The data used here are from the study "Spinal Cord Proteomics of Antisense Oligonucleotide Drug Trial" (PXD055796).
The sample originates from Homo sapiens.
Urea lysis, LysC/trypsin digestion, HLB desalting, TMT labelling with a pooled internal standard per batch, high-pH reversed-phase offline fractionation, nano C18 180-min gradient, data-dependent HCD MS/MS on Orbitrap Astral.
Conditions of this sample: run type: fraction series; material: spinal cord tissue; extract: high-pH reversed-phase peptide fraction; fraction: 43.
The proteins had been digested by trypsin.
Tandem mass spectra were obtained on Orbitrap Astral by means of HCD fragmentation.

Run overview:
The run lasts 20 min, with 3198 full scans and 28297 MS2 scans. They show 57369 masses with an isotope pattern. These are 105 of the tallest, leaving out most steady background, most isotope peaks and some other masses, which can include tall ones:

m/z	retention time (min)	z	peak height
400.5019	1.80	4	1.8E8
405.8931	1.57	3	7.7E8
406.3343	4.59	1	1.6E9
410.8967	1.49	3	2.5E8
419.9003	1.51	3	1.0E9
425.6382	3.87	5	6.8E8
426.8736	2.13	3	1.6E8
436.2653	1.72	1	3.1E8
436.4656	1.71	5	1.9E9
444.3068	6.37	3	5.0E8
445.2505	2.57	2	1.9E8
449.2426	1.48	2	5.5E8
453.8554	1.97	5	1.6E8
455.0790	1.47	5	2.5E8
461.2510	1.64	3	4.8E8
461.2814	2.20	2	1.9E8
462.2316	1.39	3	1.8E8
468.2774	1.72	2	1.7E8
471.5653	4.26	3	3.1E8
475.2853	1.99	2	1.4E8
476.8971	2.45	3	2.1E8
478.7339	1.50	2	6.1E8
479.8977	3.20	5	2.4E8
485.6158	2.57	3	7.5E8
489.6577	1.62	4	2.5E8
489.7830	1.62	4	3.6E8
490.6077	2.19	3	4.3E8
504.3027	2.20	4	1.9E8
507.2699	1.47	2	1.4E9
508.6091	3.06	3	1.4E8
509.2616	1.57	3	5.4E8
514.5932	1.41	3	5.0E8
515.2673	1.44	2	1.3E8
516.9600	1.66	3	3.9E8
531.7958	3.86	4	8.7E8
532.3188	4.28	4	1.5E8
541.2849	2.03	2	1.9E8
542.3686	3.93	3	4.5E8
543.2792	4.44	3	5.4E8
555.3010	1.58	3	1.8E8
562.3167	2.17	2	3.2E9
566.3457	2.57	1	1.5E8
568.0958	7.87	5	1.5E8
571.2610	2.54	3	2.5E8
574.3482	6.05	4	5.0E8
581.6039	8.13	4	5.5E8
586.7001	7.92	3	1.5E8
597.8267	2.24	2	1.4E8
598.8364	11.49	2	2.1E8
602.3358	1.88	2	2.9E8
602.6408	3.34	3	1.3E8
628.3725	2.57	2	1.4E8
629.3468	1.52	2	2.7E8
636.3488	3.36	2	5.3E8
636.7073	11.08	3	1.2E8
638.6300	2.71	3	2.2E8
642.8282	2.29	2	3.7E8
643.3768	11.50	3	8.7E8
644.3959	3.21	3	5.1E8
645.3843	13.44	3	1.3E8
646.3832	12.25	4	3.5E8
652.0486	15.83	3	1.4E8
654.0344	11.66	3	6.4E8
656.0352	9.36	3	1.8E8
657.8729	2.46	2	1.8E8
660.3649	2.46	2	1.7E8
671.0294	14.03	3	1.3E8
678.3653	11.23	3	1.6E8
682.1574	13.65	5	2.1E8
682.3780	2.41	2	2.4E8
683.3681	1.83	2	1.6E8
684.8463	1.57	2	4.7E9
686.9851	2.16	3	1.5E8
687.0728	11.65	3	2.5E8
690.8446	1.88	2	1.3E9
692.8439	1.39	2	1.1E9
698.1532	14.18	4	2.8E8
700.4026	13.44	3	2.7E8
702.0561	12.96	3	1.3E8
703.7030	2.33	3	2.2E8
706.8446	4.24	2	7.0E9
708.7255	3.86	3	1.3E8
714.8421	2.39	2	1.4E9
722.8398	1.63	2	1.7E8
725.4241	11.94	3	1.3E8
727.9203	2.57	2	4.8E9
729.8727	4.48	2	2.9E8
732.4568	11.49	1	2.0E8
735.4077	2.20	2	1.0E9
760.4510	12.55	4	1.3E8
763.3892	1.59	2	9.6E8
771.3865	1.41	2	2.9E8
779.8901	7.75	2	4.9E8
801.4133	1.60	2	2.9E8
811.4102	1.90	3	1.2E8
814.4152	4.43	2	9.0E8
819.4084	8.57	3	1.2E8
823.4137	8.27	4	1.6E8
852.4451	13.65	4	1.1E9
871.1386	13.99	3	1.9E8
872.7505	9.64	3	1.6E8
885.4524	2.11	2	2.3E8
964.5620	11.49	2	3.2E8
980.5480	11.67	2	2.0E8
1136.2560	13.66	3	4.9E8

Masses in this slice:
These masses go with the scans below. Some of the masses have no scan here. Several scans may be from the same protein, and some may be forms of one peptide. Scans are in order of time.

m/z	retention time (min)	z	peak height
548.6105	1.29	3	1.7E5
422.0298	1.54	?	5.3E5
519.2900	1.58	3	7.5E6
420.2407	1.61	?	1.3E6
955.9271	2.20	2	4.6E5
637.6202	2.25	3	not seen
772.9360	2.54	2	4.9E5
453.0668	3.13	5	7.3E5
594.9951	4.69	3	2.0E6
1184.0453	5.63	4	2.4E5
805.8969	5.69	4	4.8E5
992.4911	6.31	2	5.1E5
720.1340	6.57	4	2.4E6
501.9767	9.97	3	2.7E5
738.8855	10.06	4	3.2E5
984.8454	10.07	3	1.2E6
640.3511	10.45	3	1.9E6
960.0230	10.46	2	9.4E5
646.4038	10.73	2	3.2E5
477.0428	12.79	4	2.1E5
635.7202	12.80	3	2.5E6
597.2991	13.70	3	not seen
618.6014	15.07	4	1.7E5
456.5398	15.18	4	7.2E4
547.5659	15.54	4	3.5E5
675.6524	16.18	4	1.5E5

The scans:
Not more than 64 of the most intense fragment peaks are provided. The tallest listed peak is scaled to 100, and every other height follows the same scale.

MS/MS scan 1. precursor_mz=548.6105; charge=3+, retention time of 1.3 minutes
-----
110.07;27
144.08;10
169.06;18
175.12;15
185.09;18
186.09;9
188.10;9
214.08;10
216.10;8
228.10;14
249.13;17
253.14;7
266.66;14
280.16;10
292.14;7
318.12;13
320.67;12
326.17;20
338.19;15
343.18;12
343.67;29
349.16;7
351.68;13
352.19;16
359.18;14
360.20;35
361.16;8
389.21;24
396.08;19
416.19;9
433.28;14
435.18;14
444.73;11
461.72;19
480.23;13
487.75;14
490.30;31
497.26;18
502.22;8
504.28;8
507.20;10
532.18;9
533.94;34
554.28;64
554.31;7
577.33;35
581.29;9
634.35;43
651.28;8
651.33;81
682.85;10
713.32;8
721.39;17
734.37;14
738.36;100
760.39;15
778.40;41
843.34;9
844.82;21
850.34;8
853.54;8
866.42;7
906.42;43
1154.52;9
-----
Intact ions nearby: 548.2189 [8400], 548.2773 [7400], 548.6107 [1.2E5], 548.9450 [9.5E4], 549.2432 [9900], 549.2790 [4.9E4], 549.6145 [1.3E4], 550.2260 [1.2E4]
What it could be: {"(tmtpro)-QGSGSGQSPGHGQR": "99%"}
From: Hornerin (HRNR, Q86YZ3), a common contaminant
Peak annotations: imm H at 110.07 | y1 at 175.12 | internal SP at 185.09 | internal GQ at 186.09 | internal QS-CO at 188.10 | internal QS at 216.10 | y4++ at 249.13 | internal PGH at 292.14 | y6++ at 326.17 | internal PGHG at 349.16 | y3 at 360.20 | b1 at 433.28 | y4-NH3 at 480.23 | b2 at 490.30 | y4 at 497.26 | y5 at 554.28 | b3 at 577.33 | b4 at 634.35 | y6 at 651.33 | b5 at 721.39 | y7 at 738.36 | b6-H2O at 760.39 | b6 at 778.40 | y8 at 866.42 | y9-NH3 at 906.42 | y12 at 1154.52

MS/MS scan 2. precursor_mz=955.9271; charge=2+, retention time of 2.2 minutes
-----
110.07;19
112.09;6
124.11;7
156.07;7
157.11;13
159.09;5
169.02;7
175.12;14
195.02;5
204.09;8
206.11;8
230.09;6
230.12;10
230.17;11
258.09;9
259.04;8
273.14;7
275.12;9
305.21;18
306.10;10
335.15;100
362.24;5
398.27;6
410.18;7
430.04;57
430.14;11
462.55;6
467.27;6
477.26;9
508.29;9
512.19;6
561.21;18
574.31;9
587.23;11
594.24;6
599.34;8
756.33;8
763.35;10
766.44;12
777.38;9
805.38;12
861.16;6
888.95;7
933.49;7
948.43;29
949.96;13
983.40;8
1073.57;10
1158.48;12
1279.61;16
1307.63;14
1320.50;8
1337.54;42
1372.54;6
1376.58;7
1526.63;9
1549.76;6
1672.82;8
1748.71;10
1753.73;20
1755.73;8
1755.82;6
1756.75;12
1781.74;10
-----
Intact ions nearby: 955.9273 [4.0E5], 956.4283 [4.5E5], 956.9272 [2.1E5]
What it could be: {"(tmtpro)-GPDC(cam)AIQTC(cam)PGDC(cam)R": "90%"}
From: Tenascin-X (TNXB, P22105)
Peak annotations: imm R-NH3 at 112.09 | y1-H2O at 157.11 | y1 at 175.12 | cleaved tag at 305.21 | y2 at 335.15 | b1 at 362.24 | internal C(cam)PGD at 430.14 | b3 at 574.31 | y5-NH3 at 587.23 | b5 at 805.38 | a9 at 1279.61 | b9 at 1307.63 | y11-NH3 at 1320.50 | y11 at 1337.54

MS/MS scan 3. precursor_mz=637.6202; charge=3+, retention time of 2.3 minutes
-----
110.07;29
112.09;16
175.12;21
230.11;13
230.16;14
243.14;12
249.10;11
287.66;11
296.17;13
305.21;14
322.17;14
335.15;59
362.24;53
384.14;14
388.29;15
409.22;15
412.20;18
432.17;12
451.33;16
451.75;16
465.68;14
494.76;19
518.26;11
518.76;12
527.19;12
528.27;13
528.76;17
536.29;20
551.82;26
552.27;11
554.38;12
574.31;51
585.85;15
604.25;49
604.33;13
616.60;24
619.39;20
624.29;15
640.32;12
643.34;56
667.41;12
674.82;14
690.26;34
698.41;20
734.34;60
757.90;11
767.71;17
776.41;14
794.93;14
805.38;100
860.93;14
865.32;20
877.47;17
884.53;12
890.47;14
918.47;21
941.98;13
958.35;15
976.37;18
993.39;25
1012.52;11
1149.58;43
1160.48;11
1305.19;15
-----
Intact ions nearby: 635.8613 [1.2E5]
The same neutral mass as scan 2, at another charge and at about the same time. Shared peaks include that scan's b1, b3, b5, y1 and y2.
What it could be: {"(tmtpro)-GPDC(cam)AIQTC(cam)PGDC(cam)R": "99%"}
From: Tenascin-X (TNXB, P22105)
Peak annotations: imm R-NH3 at 112.09 | y1 at 175.12 | cleaved tag at 305.21 | y2 at 335.15 | b1 at 362.24 | y3-H2O at 432.17 | b3 at 574.31 | y5 at 604.25 | b4 at 734.34 | b5 at 805.38 | y7 at 865.32 | a6 at 890.47 | b6 at 918.47 | y8-NH3 at 976.37 | y8 at 993.39 | y10-NH3 at 1160.48

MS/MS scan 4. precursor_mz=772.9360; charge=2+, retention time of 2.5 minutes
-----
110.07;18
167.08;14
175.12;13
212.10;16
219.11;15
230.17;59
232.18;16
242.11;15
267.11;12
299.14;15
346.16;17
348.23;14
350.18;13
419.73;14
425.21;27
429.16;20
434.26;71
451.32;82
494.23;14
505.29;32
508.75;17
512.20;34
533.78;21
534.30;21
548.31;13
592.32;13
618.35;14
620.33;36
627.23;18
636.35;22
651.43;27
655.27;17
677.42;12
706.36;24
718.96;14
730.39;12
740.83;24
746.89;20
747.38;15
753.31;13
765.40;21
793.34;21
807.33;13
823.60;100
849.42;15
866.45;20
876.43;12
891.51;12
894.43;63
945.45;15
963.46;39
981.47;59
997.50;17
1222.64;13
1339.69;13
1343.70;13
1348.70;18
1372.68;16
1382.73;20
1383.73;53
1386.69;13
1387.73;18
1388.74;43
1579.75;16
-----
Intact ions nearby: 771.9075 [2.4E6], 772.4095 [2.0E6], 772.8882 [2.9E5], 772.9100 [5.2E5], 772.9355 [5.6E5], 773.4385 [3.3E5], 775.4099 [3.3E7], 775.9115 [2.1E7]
What it could be: {"(tmtpro)-ETTEESIK(tmtpro)": "98%"}
From: Guanine deaminase (GDA, Q9Y2T3)
Peak annotations: b1 at 434.26 | y1 at 451.32 | b3 at 636.35 | y3 at 651.43 | b4-H2O at 747.38 | b4 at 765.40 | b5-H2O at 876.43 | y5-H2O at 891.51 | b5 at 894.43 | b6-H2O at 963.46 | b6 at 981.47

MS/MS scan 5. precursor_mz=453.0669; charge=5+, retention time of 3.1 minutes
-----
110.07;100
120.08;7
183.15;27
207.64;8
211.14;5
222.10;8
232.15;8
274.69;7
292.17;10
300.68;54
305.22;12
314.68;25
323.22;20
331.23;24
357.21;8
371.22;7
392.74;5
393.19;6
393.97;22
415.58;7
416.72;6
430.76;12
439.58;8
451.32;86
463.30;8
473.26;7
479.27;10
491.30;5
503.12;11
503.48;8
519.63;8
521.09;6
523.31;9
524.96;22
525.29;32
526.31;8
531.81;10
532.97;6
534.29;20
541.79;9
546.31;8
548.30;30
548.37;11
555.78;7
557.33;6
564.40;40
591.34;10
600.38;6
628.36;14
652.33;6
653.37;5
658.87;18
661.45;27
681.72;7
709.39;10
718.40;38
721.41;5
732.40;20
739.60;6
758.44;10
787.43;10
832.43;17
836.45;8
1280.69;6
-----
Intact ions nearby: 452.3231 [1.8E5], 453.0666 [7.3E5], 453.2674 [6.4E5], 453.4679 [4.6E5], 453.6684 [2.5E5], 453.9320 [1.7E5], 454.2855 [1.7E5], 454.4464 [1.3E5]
What it could be: {"(tmtpro)-WHLGHRPQFHPLK(tmtpro)": "99%"}
From: N-acetylgalactosamine-6-sulfatase (GALNS, P34059)
Peak annotations: imm H at 110.07 | imm F at 120.08 | internal PL-CO at 183.15 | internal PL at 211.14 | b2++ at 314.68 | y3++ at 331.23 | b3++ at 371.22 | b8+++ at 439.58 | y1 at 451.32 | a1 at 463.30 | b1 at 491.30 | b10+++ at 534.29 | b6++ at 546.31 | y2 at 564.40 | b2 at 628.36 | b8++ at 658.87 | y3 at 661.45 | b9++ at 732.40

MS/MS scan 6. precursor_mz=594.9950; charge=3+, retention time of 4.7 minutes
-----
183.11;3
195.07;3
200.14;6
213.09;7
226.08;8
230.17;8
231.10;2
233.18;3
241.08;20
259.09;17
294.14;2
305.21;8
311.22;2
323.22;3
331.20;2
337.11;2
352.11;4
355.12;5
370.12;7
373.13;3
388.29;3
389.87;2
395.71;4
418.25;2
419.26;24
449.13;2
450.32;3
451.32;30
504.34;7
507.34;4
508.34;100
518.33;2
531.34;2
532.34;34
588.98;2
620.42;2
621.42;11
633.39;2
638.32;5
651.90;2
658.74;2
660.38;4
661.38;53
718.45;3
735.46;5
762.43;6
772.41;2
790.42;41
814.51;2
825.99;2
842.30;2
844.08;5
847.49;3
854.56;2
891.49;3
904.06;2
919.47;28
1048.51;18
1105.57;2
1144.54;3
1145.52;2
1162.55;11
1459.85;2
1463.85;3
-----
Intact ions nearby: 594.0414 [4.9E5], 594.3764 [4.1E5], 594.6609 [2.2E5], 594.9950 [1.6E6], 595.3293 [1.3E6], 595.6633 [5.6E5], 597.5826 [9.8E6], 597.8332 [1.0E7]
What it could be: {"(tmtpro)-NLEEEENLGK(tmtpro)": "99%"}
From: Nestin (NES, P48681)
Peak annotations: internal EE-CO at 231.10 | internal EE-H2O at 241.08 | internal EE at 259.09 | cleaved tag at 305.21 | y3++ at 311.22 | internal EEN-H2O at 355.12 | internal EEN at 373.13 | b1 at 419.26 | y1 at 451.32 | a2 at 504.34 | y2 at 508.34 | b2 at 532.34 | y3 at 621.42 | a3 at 633.39 | b3 at 661.38 | y4-NH3 at 718.45 | y4 at 735.46 | a4 at 762.43 | b4-H2O at 772.41 | b4 at 790.42 | y5-NH3 at 847.49 | b5 at 919.47 | b6 at 1048.51 | y7-NH3 at 1105.57 | b7-H2O at 1144.54 | b7-NH3 at 1145.52 | b7 at 1162.55

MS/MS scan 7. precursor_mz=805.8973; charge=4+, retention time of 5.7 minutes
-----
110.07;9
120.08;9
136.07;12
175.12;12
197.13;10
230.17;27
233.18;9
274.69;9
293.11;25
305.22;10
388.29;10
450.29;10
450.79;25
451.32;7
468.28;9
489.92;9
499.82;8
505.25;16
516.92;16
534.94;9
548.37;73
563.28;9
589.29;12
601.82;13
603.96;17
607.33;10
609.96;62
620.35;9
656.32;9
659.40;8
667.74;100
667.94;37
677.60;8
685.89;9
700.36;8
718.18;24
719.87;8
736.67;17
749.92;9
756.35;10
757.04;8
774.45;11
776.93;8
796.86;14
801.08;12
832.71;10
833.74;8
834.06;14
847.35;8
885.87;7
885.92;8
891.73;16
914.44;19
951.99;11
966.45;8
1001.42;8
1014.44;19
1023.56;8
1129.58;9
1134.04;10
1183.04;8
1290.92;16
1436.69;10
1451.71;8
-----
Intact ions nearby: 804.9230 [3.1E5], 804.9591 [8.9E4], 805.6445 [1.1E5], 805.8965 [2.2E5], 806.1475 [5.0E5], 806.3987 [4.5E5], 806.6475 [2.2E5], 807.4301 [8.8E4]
What it could be: {"(tmtpro)-TRDEALPDSHSAQDFYENYEPK(tmtpro)": "90%"}
From: Phosphorylase b kinase gamma catalytic chain, skeletal muscle/heart isoform (PHKG1, Q16816)
Peak annotations: imm H at 110.07 | imm F at 120.08 | imm Y at 136.07 | y2++ at 274.69 | y1 at 451.32 | b11+++ at 505.25 | y2 at 548.37 | b8++ at 601.82 | b14+++ at 609.96 | y3-H2O at 659.40 | b17+++ at 756.35 | b20+++ at 891.73 | b14++ at 914.44 | y13++ at 966.45 | b17++ at 1134.04

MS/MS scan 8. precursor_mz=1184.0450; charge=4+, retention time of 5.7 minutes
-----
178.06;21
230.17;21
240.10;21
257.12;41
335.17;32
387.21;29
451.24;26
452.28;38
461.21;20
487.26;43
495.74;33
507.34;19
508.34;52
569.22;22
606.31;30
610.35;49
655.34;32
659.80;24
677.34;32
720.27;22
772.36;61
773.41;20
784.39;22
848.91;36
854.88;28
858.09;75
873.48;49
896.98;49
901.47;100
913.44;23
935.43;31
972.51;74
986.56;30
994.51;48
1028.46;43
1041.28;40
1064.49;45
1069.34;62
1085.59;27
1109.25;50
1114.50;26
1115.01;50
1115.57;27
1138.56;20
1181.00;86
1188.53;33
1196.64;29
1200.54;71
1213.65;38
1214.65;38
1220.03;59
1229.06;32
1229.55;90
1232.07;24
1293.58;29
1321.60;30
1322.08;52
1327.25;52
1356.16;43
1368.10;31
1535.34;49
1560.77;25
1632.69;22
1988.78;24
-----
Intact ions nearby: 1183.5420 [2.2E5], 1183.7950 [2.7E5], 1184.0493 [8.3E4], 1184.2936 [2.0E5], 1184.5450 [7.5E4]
What it could be: {"(tmtpro)-FTGYQAIQQQSSSETEGEGGNTADASSEEEGDRVEEDGK(tmtpro) at M+2": "85%", "another sequence or form": "15%"}
From: Hepatoma-derived growth factor-related protein 3 (HDGFL3, Q9Y3E1)
Peak annotations: b1 at 452.28 | y2 at 508.34 | b3 at 610.35 | b4 at 773.41 | b5 at 901.47 | y14++ at 935.43 | b6 at 972.51 | y16++ at 1028.46 | b7 at 1085.59 | y18++ at 1114.50 | y18++ isotope at 1115.01 | b8 at 1213.65 | b8 isotope at 1214.65 | y21-NH3++ at 1220.03

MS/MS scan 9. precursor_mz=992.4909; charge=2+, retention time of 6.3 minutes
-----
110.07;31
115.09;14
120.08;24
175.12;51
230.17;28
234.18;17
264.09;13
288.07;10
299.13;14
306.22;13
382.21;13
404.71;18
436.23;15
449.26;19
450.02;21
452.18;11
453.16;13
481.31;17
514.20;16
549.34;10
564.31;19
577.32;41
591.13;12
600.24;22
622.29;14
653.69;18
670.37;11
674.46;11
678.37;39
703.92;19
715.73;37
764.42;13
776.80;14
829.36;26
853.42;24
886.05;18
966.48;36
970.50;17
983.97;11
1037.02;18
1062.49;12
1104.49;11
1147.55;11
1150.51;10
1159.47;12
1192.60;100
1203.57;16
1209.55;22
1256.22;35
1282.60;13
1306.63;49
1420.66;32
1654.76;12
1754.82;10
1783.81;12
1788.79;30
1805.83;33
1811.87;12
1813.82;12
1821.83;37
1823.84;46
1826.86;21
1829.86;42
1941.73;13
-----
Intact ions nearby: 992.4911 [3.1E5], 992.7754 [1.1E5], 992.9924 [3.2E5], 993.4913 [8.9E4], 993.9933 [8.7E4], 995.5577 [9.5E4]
What it could be: {"(tmtpro)-GSQTPNEEC(cam)LFLER": "99%"}
From: Fibroblast growth factor 1 (FGF1, P05230)
Peak annotations: imm F at 120.08 | y1 at 175.12 | b2 at 449.26 | y4 at 564.31 | b3 at 577.32 | b4 at 678.37 | y7 at 966.48 | precursor-NH3++ at 983.97 | b8 at 1147.55 | y9 at 1209.55 | b10 at 1420.66

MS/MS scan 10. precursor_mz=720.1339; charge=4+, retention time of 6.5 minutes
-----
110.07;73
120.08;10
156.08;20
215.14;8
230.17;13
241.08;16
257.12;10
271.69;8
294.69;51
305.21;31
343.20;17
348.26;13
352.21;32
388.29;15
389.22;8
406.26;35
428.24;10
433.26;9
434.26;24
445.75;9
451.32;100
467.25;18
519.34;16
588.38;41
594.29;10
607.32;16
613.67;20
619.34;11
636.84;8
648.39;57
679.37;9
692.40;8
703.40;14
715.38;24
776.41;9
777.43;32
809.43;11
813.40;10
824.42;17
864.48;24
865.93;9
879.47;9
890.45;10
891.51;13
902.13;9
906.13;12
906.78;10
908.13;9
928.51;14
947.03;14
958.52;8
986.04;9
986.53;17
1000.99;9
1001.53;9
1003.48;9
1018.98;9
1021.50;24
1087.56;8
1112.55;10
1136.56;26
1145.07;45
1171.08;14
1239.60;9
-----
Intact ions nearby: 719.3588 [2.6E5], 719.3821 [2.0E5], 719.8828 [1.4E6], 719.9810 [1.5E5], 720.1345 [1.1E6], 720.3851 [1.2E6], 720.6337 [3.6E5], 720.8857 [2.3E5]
What it could be: {"(tmtpro)-TLEEEDQSIVRPLETEN(deam)HK(tmtpro) at M+1": "75%", "another sequence or form": "25%"}
From: Nestin (NES, P48681), if the peptide is right
Peak annotations: imm H at 110.07 | y2++ at 294.69 | cleaved tag at 305.21 | y3++ at 352.21 | b1 at 406.26 | y1 at 451.32 | y5++ at 467.25 | b2 at 519.34 | y2 at 588.38 | y13+++ at 619.34 | y8++ at 636.84 | b3 at 648.39 | y3 at 703.40 | precursor-H2O++++ at 715.38 | b4 at 777.43 | y18+++ at 824.42 | y12++ at 864.48 | y13++ at 928.51 | y14++ at 986.04 | b6-H2O at 1003.48 | b6 at 1021.50 | b16++ at 1087.56 | b17-NH3++ at 1136.56 | b17++ at 1145.07 | y17-NH3++ at 1171.08

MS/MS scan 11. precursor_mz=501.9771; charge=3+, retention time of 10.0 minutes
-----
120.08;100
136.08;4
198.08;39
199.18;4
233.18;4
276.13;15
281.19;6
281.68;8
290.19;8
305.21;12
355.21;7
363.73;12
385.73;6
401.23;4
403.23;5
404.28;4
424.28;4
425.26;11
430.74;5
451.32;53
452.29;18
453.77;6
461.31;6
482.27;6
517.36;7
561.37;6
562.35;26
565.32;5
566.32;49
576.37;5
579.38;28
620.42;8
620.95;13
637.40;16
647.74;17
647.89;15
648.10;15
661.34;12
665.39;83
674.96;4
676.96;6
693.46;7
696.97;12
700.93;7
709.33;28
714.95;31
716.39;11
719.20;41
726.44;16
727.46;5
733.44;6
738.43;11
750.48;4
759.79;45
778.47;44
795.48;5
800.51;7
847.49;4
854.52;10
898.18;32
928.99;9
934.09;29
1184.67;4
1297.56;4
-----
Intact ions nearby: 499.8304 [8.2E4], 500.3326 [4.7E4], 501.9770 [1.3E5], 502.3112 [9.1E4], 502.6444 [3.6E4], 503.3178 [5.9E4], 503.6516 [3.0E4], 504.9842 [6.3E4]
What it could be: {"(tmtpro)-FGGVIFQK(tmtpro)": "99%"}
From: Ectonucleoside triphosphate diphosphohydrolase 2 (ENTPD2, Q9Y5L3)
Peak annotations: imm F at 120.08 | internal FQ at 276.13 | y2-NH3++ at 281.68 | y2++ at 290.19 | cleaved tag at 305.21 | y3-NH3++ at 355.21 | y3++ at 363.73 | a1 at 424.28 | y1 at 451.32 | b1 at 452.29 | y2-NH3 at 562.35 | b3 at 566.32 | y2 at 579.38 | a4 at 637.40 | b4 at 665.39 | y3 at 726.44 | a5 at 750.48 | b5 at 778.47

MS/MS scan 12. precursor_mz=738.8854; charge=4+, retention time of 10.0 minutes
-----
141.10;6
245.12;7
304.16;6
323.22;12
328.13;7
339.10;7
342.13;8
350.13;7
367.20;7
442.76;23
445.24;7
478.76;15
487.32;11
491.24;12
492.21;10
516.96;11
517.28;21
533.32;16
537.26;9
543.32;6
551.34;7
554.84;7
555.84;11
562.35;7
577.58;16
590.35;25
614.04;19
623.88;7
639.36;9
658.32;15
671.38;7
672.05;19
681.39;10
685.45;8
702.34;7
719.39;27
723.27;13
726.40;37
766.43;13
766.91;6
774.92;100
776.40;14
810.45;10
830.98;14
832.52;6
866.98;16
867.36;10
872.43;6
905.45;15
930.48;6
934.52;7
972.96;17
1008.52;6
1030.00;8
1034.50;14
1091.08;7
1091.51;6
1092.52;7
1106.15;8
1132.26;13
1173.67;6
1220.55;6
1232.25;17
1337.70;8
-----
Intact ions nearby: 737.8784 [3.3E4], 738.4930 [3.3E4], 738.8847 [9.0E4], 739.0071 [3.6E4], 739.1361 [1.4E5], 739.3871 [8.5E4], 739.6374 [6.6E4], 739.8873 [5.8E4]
What it could be: {"(tmtpro)-DLGEGEEGELAPPEDLLGRPQALSR": "99%"}
From: Reticulophagy regulator 2 (RETREG2, Q8NC44)
Peak annotations: internal PED at 342.13 | y8++ at 442.76 | y14+++ at 516.96 | b2 at 533.32 | y10++ at 555.84 | a3 at 562.35 | b3 at 590.35 | y6 at 671.38 | b4 at 719.39 | y13++ at 726.40 | y14++ at 774.92 | b5 at 776.40 | y15++ at 810.45 | y16++ at 866.98 | b6 at 905.45 | b7 at 1034.50 | b8 at 1091.51 | b8 isotope at 1092.52 | b9 at 1220.55 | y12-NH3 at 1337.70

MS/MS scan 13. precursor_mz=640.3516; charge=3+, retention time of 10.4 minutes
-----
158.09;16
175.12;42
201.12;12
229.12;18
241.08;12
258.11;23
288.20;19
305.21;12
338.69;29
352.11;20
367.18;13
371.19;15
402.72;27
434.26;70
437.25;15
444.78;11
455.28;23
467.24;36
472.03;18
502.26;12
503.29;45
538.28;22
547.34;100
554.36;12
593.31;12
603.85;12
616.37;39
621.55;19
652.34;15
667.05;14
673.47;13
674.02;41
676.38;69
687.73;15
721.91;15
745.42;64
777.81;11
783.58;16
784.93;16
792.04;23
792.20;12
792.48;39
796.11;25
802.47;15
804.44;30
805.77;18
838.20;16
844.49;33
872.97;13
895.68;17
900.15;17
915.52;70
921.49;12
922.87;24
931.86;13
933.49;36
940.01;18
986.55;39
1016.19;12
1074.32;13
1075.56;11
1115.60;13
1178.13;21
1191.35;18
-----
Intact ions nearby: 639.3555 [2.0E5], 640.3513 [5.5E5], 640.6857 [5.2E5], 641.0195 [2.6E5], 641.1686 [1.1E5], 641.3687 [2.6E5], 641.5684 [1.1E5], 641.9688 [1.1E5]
What it could be: {"(tmtpro)-EIEQEAAVELSQLR": "99%"}
From: Cytochrome b-c1 complex subunit Rieske, mitochondrial (UQCRFS1, P47985)
Peak annotations: y1-NH3 at 158.09 | y1 at 175.12 | internal LS at 201.12 | internal VE at 229.12 | internal EQ at 258.11 | y2 at 288.20 | cleaved tag at 305.21 | internal IEQ at 371.19 | b1 at 434.26 | y4 at 503.29 | b2 at 547.34 | y5 at 616.37 | b3 at 676.38 | y6 at 745.42 | b4 at 804.44 | y7 at 844.49 | y8 at 915.52 | b5 at 933.49 | y9 at 986.55 | b7 at 1075.56 | y10 at 1115.60

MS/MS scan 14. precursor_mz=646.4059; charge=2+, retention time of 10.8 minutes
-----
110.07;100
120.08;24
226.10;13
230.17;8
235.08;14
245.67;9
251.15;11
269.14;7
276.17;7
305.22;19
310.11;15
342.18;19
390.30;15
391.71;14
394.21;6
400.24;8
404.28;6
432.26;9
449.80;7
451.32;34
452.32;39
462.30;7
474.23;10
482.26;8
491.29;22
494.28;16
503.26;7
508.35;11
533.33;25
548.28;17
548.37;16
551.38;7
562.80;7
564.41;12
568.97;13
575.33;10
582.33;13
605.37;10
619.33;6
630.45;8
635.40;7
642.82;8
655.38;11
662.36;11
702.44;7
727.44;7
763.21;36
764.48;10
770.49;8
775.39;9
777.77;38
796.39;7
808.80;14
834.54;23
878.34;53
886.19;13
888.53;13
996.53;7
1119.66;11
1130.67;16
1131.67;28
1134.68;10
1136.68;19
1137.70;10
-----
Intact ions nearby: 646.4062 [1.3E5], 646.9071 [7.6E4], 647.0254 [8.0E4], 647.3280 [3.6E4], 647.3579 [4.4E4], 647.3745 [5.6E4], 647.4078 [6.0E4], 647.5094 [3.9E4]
What it could be: {"(tmtpro)-VLIFGVPSR": "25%", "another sequence or form": "75%"}
From: Delta-aminolevulinic acid dehydratase (ALAD, P13716), if the peptide is right
Peak annotations: imm F at 120.08 | y3-NH3 at 342.18 | b1 at 404.28 | b3 at 630.45 | y6 at 662.36 | b5 at 834.54 | y8 at 888.53

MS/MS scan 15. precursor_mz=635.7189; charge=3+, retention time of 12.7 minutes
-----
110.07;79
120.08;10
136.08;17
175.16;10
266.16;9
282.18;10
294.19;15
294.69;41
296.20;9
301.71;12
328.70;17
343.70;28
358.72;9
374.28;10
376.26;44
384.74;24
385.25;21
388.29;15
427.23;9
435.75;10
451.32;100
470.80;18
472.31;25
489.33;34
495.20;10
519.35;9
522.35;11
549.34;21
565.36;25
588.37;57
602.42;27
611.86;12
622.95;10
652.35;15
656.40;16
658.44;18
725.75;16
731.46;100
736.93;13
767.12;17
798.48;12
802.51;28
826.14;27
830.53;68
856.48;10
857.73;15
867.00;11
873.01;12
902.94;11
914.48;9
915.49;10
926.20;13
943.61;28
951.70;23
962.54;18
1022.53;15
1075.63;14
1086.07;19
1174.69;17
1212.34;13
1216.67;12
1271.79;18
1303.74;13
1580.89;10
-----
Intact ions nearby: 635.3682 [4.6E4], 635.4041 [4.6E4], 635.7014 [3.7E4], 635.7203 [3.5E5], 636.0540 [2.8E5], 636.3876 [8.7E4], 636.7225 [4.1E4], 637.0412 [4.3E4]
What it could be: {"(tmtpro)-ALLEVIC(cam)TLHK(tmtpro)": "99%"}
From: Phosphorylase b kinase gamma catalytic chain, skeletal muscle/heart isoform (PHKG1, Q16816)
Peak annotations: imm H at 110.07 | y2++ at 294.69 | b1 at 376.26 | y1 at 451.32 | b2 at 489.33 | y2 at 588.37 | b3 at 602.42 | b4 at 731.46 | y4 at 802.51 | b5 at 830.53 | b6 at 943.61 | y5 at 962.54 | y6 at 1075.63 | y7 at 1174.69 | y8 at 1303.74

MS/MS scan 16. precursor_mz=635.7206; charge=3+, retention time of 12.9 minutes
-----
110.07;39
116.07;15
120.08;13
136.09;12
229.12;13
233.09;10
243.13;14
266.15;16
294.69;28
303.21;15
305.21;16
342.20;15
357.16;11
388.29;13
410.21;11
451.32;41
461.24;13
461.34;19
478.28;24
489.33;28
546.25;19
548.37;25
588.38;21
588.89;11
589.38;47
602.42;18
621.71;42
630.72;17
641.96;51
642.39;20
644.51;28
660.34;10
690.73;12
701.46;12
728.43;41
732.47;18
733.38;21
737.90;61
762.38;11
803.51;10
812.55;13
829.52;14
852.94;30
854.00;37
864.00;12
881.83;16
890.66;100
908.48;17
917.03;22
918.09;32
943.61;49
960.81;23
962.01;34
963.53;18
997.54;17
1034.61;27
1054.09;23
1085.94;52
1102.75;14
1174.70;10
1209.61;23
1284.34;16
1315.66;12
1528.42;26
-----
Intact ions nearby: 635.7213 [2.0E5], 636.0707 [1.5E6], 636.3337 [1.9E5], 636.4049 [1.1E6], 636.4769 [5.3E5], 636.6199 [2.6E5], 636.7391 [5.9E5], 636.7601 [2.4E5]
Same precursor as scan 15 and at about the same time. The peaks in common include scan 15's b2, b3, b6, y1, y2, y2++ and y7.
What it could be: {"(tmtpro)-ALLEVIC(cam)TLHK(tmtpro)": "99%"}
From: Phosphorylase b kinase gamma catalytic chain, skeletal muscle/heart isoform (PHKG1, Q16816)
Peak annotations: imm H at 110.07 | y2++ at 294.69 | cleaved tag at 305.21 | y1 at 451.32 | a2 at 461.34 | b2 at 489.33 | y2 at 588.38 | b3 at 602.42 | y3 at 701.46 | b6 at 943.61 | y7 at 1174.70

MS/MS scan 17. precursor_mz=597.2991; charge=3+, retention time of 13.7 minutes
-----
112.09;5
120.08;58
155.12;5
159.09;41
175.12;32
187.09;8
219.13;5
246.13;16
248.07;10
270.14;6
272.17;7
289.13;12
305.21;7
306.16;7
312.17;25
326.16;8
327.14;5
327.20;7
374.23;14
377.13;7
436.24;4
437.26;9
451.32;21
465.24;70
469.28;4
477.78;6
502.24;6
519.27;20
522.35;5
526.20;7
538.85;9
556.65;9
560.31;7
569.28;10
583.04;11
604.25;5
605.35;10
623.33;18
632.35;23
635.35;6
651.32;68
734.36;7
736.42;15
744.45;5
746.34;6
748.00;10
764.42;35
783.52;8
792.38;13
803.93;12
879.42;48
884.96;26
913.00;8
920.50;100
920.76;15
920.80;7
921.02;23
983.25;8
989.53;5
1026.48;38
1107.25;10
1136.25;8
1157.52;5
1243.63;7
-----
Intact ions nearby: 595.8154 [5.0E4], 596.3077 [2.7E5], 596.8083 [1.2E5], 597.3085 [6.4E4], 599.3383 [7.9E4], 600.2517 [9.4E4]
What it could be: {"(tmtpro)-C(cam)WIFSC(cam)LNVMR": "99%"}
From: Bleomycin hydrolase (BLMH, Q13867)
Peak annotations: imm R-NH3 at 112.09 | imm F at 120.08 | imm W at 159.09 | y1 at 175.12 | internal SC(cam) at 248.07 | y2-NH3 at 289.13 | cleaved tag at 305.21 | y2 at 306.16 | internal LNV at 327.20 | b1 at 465.24 | y4-NH3 at 502.24 | y4 at 519.27 | a2 at 623.33 | y5 at 632.35 | b2 at 651.32 | b3 at 764.42 | y6 at 792.38 | y7 at 879.42 | y8 at 1026.48

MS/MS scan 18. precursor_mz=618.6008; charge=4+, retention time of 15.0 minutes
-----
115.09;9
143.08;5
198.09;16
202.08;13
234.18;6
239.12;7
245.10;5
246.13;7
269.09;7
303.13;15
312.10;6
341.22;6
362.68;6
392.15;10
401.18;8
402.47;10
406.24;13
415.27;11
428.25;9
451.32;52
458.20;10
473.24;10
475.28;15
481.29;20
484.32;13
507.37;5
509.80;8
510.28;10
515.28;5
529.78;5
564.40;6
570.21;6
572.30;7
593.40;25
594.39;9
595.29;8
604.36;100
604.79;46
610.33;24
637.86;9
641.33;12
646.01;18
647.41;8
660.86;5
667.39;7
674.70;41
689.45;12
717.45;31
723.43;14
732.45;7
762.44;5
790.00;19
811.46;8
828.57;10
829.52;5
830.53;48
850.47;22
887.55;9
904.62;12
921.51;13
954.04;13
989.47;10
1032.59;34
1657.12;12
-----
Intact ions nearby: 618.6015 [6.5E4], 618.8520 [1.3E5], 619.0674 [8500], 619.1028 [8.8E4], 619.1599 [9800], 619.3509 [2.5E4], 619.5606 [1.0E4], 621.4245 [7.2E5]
What it could be: {"(tmtpro)-ALDLLMGSNTIVQSMAAK(tmtpro)": "90%"}
From: 2-amino-3-ketobutyrate coenzyme A ligase, mitochondrial (GCAT, O75600)
Peak annotations: internal IVQ at 341.22 | y5++ at 406.24 | y1 at 451.32 | y3 at 593.40 | b3 at 604.36 | a4 at 689.45 | b4 at 717.45 | y5 at 811.46 | b5 at 830.53 | y6-H2O at 921.51

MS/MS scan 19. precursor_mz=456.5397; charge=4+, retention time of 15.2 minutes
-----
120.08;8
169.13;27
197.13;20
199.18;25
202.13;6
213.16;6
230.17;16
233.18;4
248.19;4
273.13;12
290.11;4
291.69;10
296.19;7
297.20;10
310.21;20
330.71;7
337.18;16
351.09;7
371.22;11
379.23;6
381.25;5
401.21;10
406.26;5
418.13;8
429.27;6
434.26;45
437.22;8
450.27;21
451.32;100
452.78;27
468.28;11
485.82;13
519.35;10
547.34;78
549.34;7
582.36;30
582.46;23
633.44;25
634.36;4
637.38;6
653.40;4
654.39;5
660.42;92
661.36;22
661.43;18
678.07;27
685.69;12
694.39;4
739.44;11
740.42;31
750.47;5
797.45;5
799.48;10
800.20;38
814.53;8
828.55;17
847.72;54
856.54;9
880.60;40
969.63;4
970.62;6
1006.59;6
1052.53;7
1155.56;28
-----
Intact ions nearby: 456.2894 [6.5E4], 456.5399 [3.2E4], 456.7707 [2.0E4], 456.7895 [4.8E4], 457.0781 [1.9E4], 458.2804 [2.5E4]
What it could be: {"(tmtpro)-ELLPVLISAMK(tmtpro) at M+1": "99%"}
From: Vinculin (VCL, P18206)
Peak annotations: y2++ at 291.69 | internal LPV at 310.21 | a1 at 406.26 | b1 at 434.26 | y1 at 451.32 | a2 at 519.35 | b2 at 547.34 | y2 at 582.36 | y3 at 653.40 | b3 at 660.42 | y4 at 740.42 | a5 at 828.55 | b5 at 856.54 | b6 at 969.63

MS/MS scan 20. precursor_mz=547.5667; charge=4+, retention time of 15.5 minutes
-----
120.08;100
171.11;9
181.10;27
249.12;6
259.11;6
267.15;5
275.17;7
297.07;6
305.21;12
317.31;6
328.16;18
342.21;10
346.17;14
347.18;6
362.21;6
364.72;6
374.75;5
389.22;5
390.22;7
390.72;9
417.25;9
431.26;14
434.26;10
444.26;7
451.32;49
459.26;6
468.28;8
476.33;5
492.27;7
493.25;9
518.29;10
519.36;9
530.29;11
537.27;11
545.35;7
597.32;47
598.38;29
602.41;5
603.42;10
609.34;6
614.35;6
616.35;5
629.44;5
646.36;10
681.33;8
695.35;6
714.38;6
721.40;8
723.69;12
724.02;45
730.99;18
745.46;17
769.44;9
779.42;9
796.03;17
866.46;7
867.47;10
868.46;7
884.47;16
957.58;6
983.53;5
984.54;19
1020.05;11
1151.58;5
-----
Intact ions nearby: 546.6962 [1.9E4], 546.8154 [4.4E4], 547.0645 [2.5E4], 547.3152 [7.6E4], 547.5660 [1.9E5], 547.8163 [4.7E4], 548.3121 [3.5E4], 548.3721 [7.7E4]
What it could be: {"(tmtpro)-YEISSVPTFLFFK(tmtpro) at M+1": "99%"}
From: Glutaredoxin-3 (GLRX3, O76003)
Peak annotations: imm F at 120.08 | cleaved tag at 305.21 | internal PTF-H2O at 328.16 | internal PTF at 346.17 | internal TFL at 362.21 | y3-NH3++ at 364.72 | y1 at 451.32 | internal PTFL at 459.26 | b1 at 468.28 | b2 at 597.32 | y2 at 598.38 | y3 at 745.46 | b4-H2O at 779.42 | b5-H2O at 866.46 | b5-H2O isotope at 867.47 | b5 at 884.47 | b6 at 983.53 | b6 isotope at 984.54

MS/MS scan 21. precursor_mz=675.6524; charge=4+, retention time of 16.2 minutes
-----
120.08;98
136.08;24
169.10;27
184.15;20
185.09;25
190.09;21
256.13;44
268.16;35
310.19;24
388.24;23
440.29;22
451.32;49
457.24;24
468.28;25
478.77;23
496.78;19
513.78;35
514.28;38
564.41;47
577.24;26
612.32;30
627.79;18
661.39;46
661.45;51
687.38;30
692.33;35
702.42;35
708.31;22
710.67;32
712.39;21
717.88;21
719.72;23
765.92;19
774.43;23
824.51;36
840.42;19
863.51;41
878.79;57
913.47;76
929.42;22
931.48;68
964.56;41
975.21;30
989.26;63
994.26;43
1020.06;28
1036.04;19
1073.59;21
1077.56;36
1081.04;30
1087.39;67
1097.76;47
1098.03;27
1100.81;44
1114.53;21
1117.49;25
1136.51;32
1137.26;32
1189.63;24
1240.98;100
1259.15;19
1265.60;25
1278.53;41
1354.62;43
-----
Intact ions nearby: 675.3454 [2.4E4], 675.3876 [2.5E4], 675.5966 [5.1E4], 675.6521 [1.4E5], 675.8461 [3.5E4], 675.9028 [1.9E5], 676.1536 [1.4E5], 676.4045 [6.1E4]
What it could be: {"(tmtpro)-ATYFGSIVLLSPAVIDSPLK(tmtpro)": "90%"}
From: Phospholipid transfer protein (PLTP, P55058)
Peak annotations: imm F at 120.08 | imm Y at 136.08 | internal SPA at 256.13 | internal PAV at 268.16 | y1 at 451.32 | y2 at 564.41 | y3 at 661.45 | y5 at 863.51 | b6-H2O at 913.47 | b6 at 931.48

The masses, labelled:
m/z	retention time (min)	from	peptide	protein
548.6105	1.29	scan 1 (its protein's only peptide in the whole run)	(tmtpro)-QGSGSGQSPGHGQR	HRNR, a contaminant (rests on one peptide)
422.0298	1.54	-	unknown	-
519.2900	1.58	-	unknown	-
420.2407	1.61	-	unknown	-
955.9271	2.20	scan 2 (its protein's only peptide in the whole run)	(tmtpro)-GPDC(cam)AIQTC(cam)PGDC(cam)R	TNXB (rests on one peptide)
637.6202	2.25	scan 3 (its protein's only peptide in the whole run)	(tmtpro)-GPDC(cam)AIQTC(cam)PGDC(cam)R	TNXB (rests on one peptide)
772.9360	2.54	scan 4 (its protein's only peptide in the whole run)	(tmtpro)-ETTEESIK(tmtpro)	GDA (rests on one peptide)
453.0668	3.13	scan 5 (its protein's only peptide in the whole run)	(tmtpro)-WHLGHRPQFHPLK(tmtpro)	GALNS (rests on one peptide)
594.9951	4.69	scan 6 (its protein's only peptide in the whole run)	(tmtpro)-NLEEEENLGK(tmtpro)	NES (rests on one peptide)
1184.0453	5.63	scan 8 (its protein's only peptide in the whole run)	(tmtpro)-FTGYQAIQQQSSSETEGEGGNTADASSEEEGDRVEEDGK(tmtpro) at M+2	HDGFL3 (rests on one peptide)
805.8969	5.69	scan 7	(tmtpro)-TRDEALPDSHSAQDFYENYEPK(tmtpro)	PHKG1
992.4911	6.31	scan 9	(tmtpro)-GSQTPNEEC(cam)LFLER	FGF1
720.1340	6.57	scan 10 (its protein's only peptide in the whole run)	(tmtpro)-TLEEEDQSIVRPLETEN(deam)HK(tmtpro) at M+1 (uncertain)	NES, if the peptide is right (rests on one peptide)
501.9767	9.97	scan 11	(tmtpro)-FGGVIFQK(tmtpro)	ENTPD2
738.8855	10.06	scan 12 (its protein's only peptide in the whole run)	(tmtpro)-DLGEGEEGELAPPEDLLGRPQALSR	RETREG2 (rests on one peptide)
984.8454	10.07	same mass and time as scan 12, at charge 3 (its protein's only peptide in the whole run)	(tmtpro)-DLGEGEEGELAPPEDLLGRPQALSR	RETREG2 (rests on one peptide)
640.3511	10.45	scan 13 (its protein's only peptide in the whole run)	(tmtpro)-EIEQEAAVELSQLR	UQCRFS1 (rests on one peptide)
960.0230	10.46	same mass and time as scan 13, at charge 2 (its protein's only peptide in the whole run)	(tmtpro)-EIEQEAAVELSQLR	UQCRFS1 (rests on one peptide)
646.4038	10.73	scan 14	(tmtpro)-VLIFGVPSR (only a guess)	ALAD, if the peptide is right
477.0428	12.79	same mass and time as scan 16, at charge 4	(tmtpro)-ALLEVIC(cam)TLHK(tmtpro)	PHKG1
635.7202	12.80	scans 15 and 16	(tmtpro)-ALLEVIC(cam)TLHK(tmtpro)	PHKG1
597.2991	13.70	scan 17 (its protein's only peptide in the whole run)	(tmtpro)-C(cam)WIFSC(cam)LNVMR	BLMH (rests on one peptide)
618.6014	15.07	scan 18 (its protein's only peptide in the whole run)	(tmtpro)-ALDLLMGSNTIVQSMAAK(tmtpro)	GCAT (rests on one peptide)
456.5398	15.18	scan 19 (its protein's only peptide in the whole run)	(tmtpro)-ELLPVLISAMK(tmtpro) at M+1	VCL (rests on one peptide)
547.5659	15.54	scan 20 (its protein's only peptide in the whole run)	(tmtpro)-YEISSVPTFLFFK(tmtpro) at M+1	GLRX3 (rests on one peptide)
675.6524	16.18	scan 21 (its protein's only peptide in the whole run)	(tmtpro)-ATYFGSIVLLSPAVIDSPLK(tmtpro)	PLTP (rests on one peptide)

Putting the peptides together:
- Scans 7, 15 and 16: 2 peptides of Phosphorylase b kinase gamma catalytic chain, skeletal muscle/heart isoform (PHKG1, Q16816). These scans cover residues 2-23 and 133-143 of its 387 residues.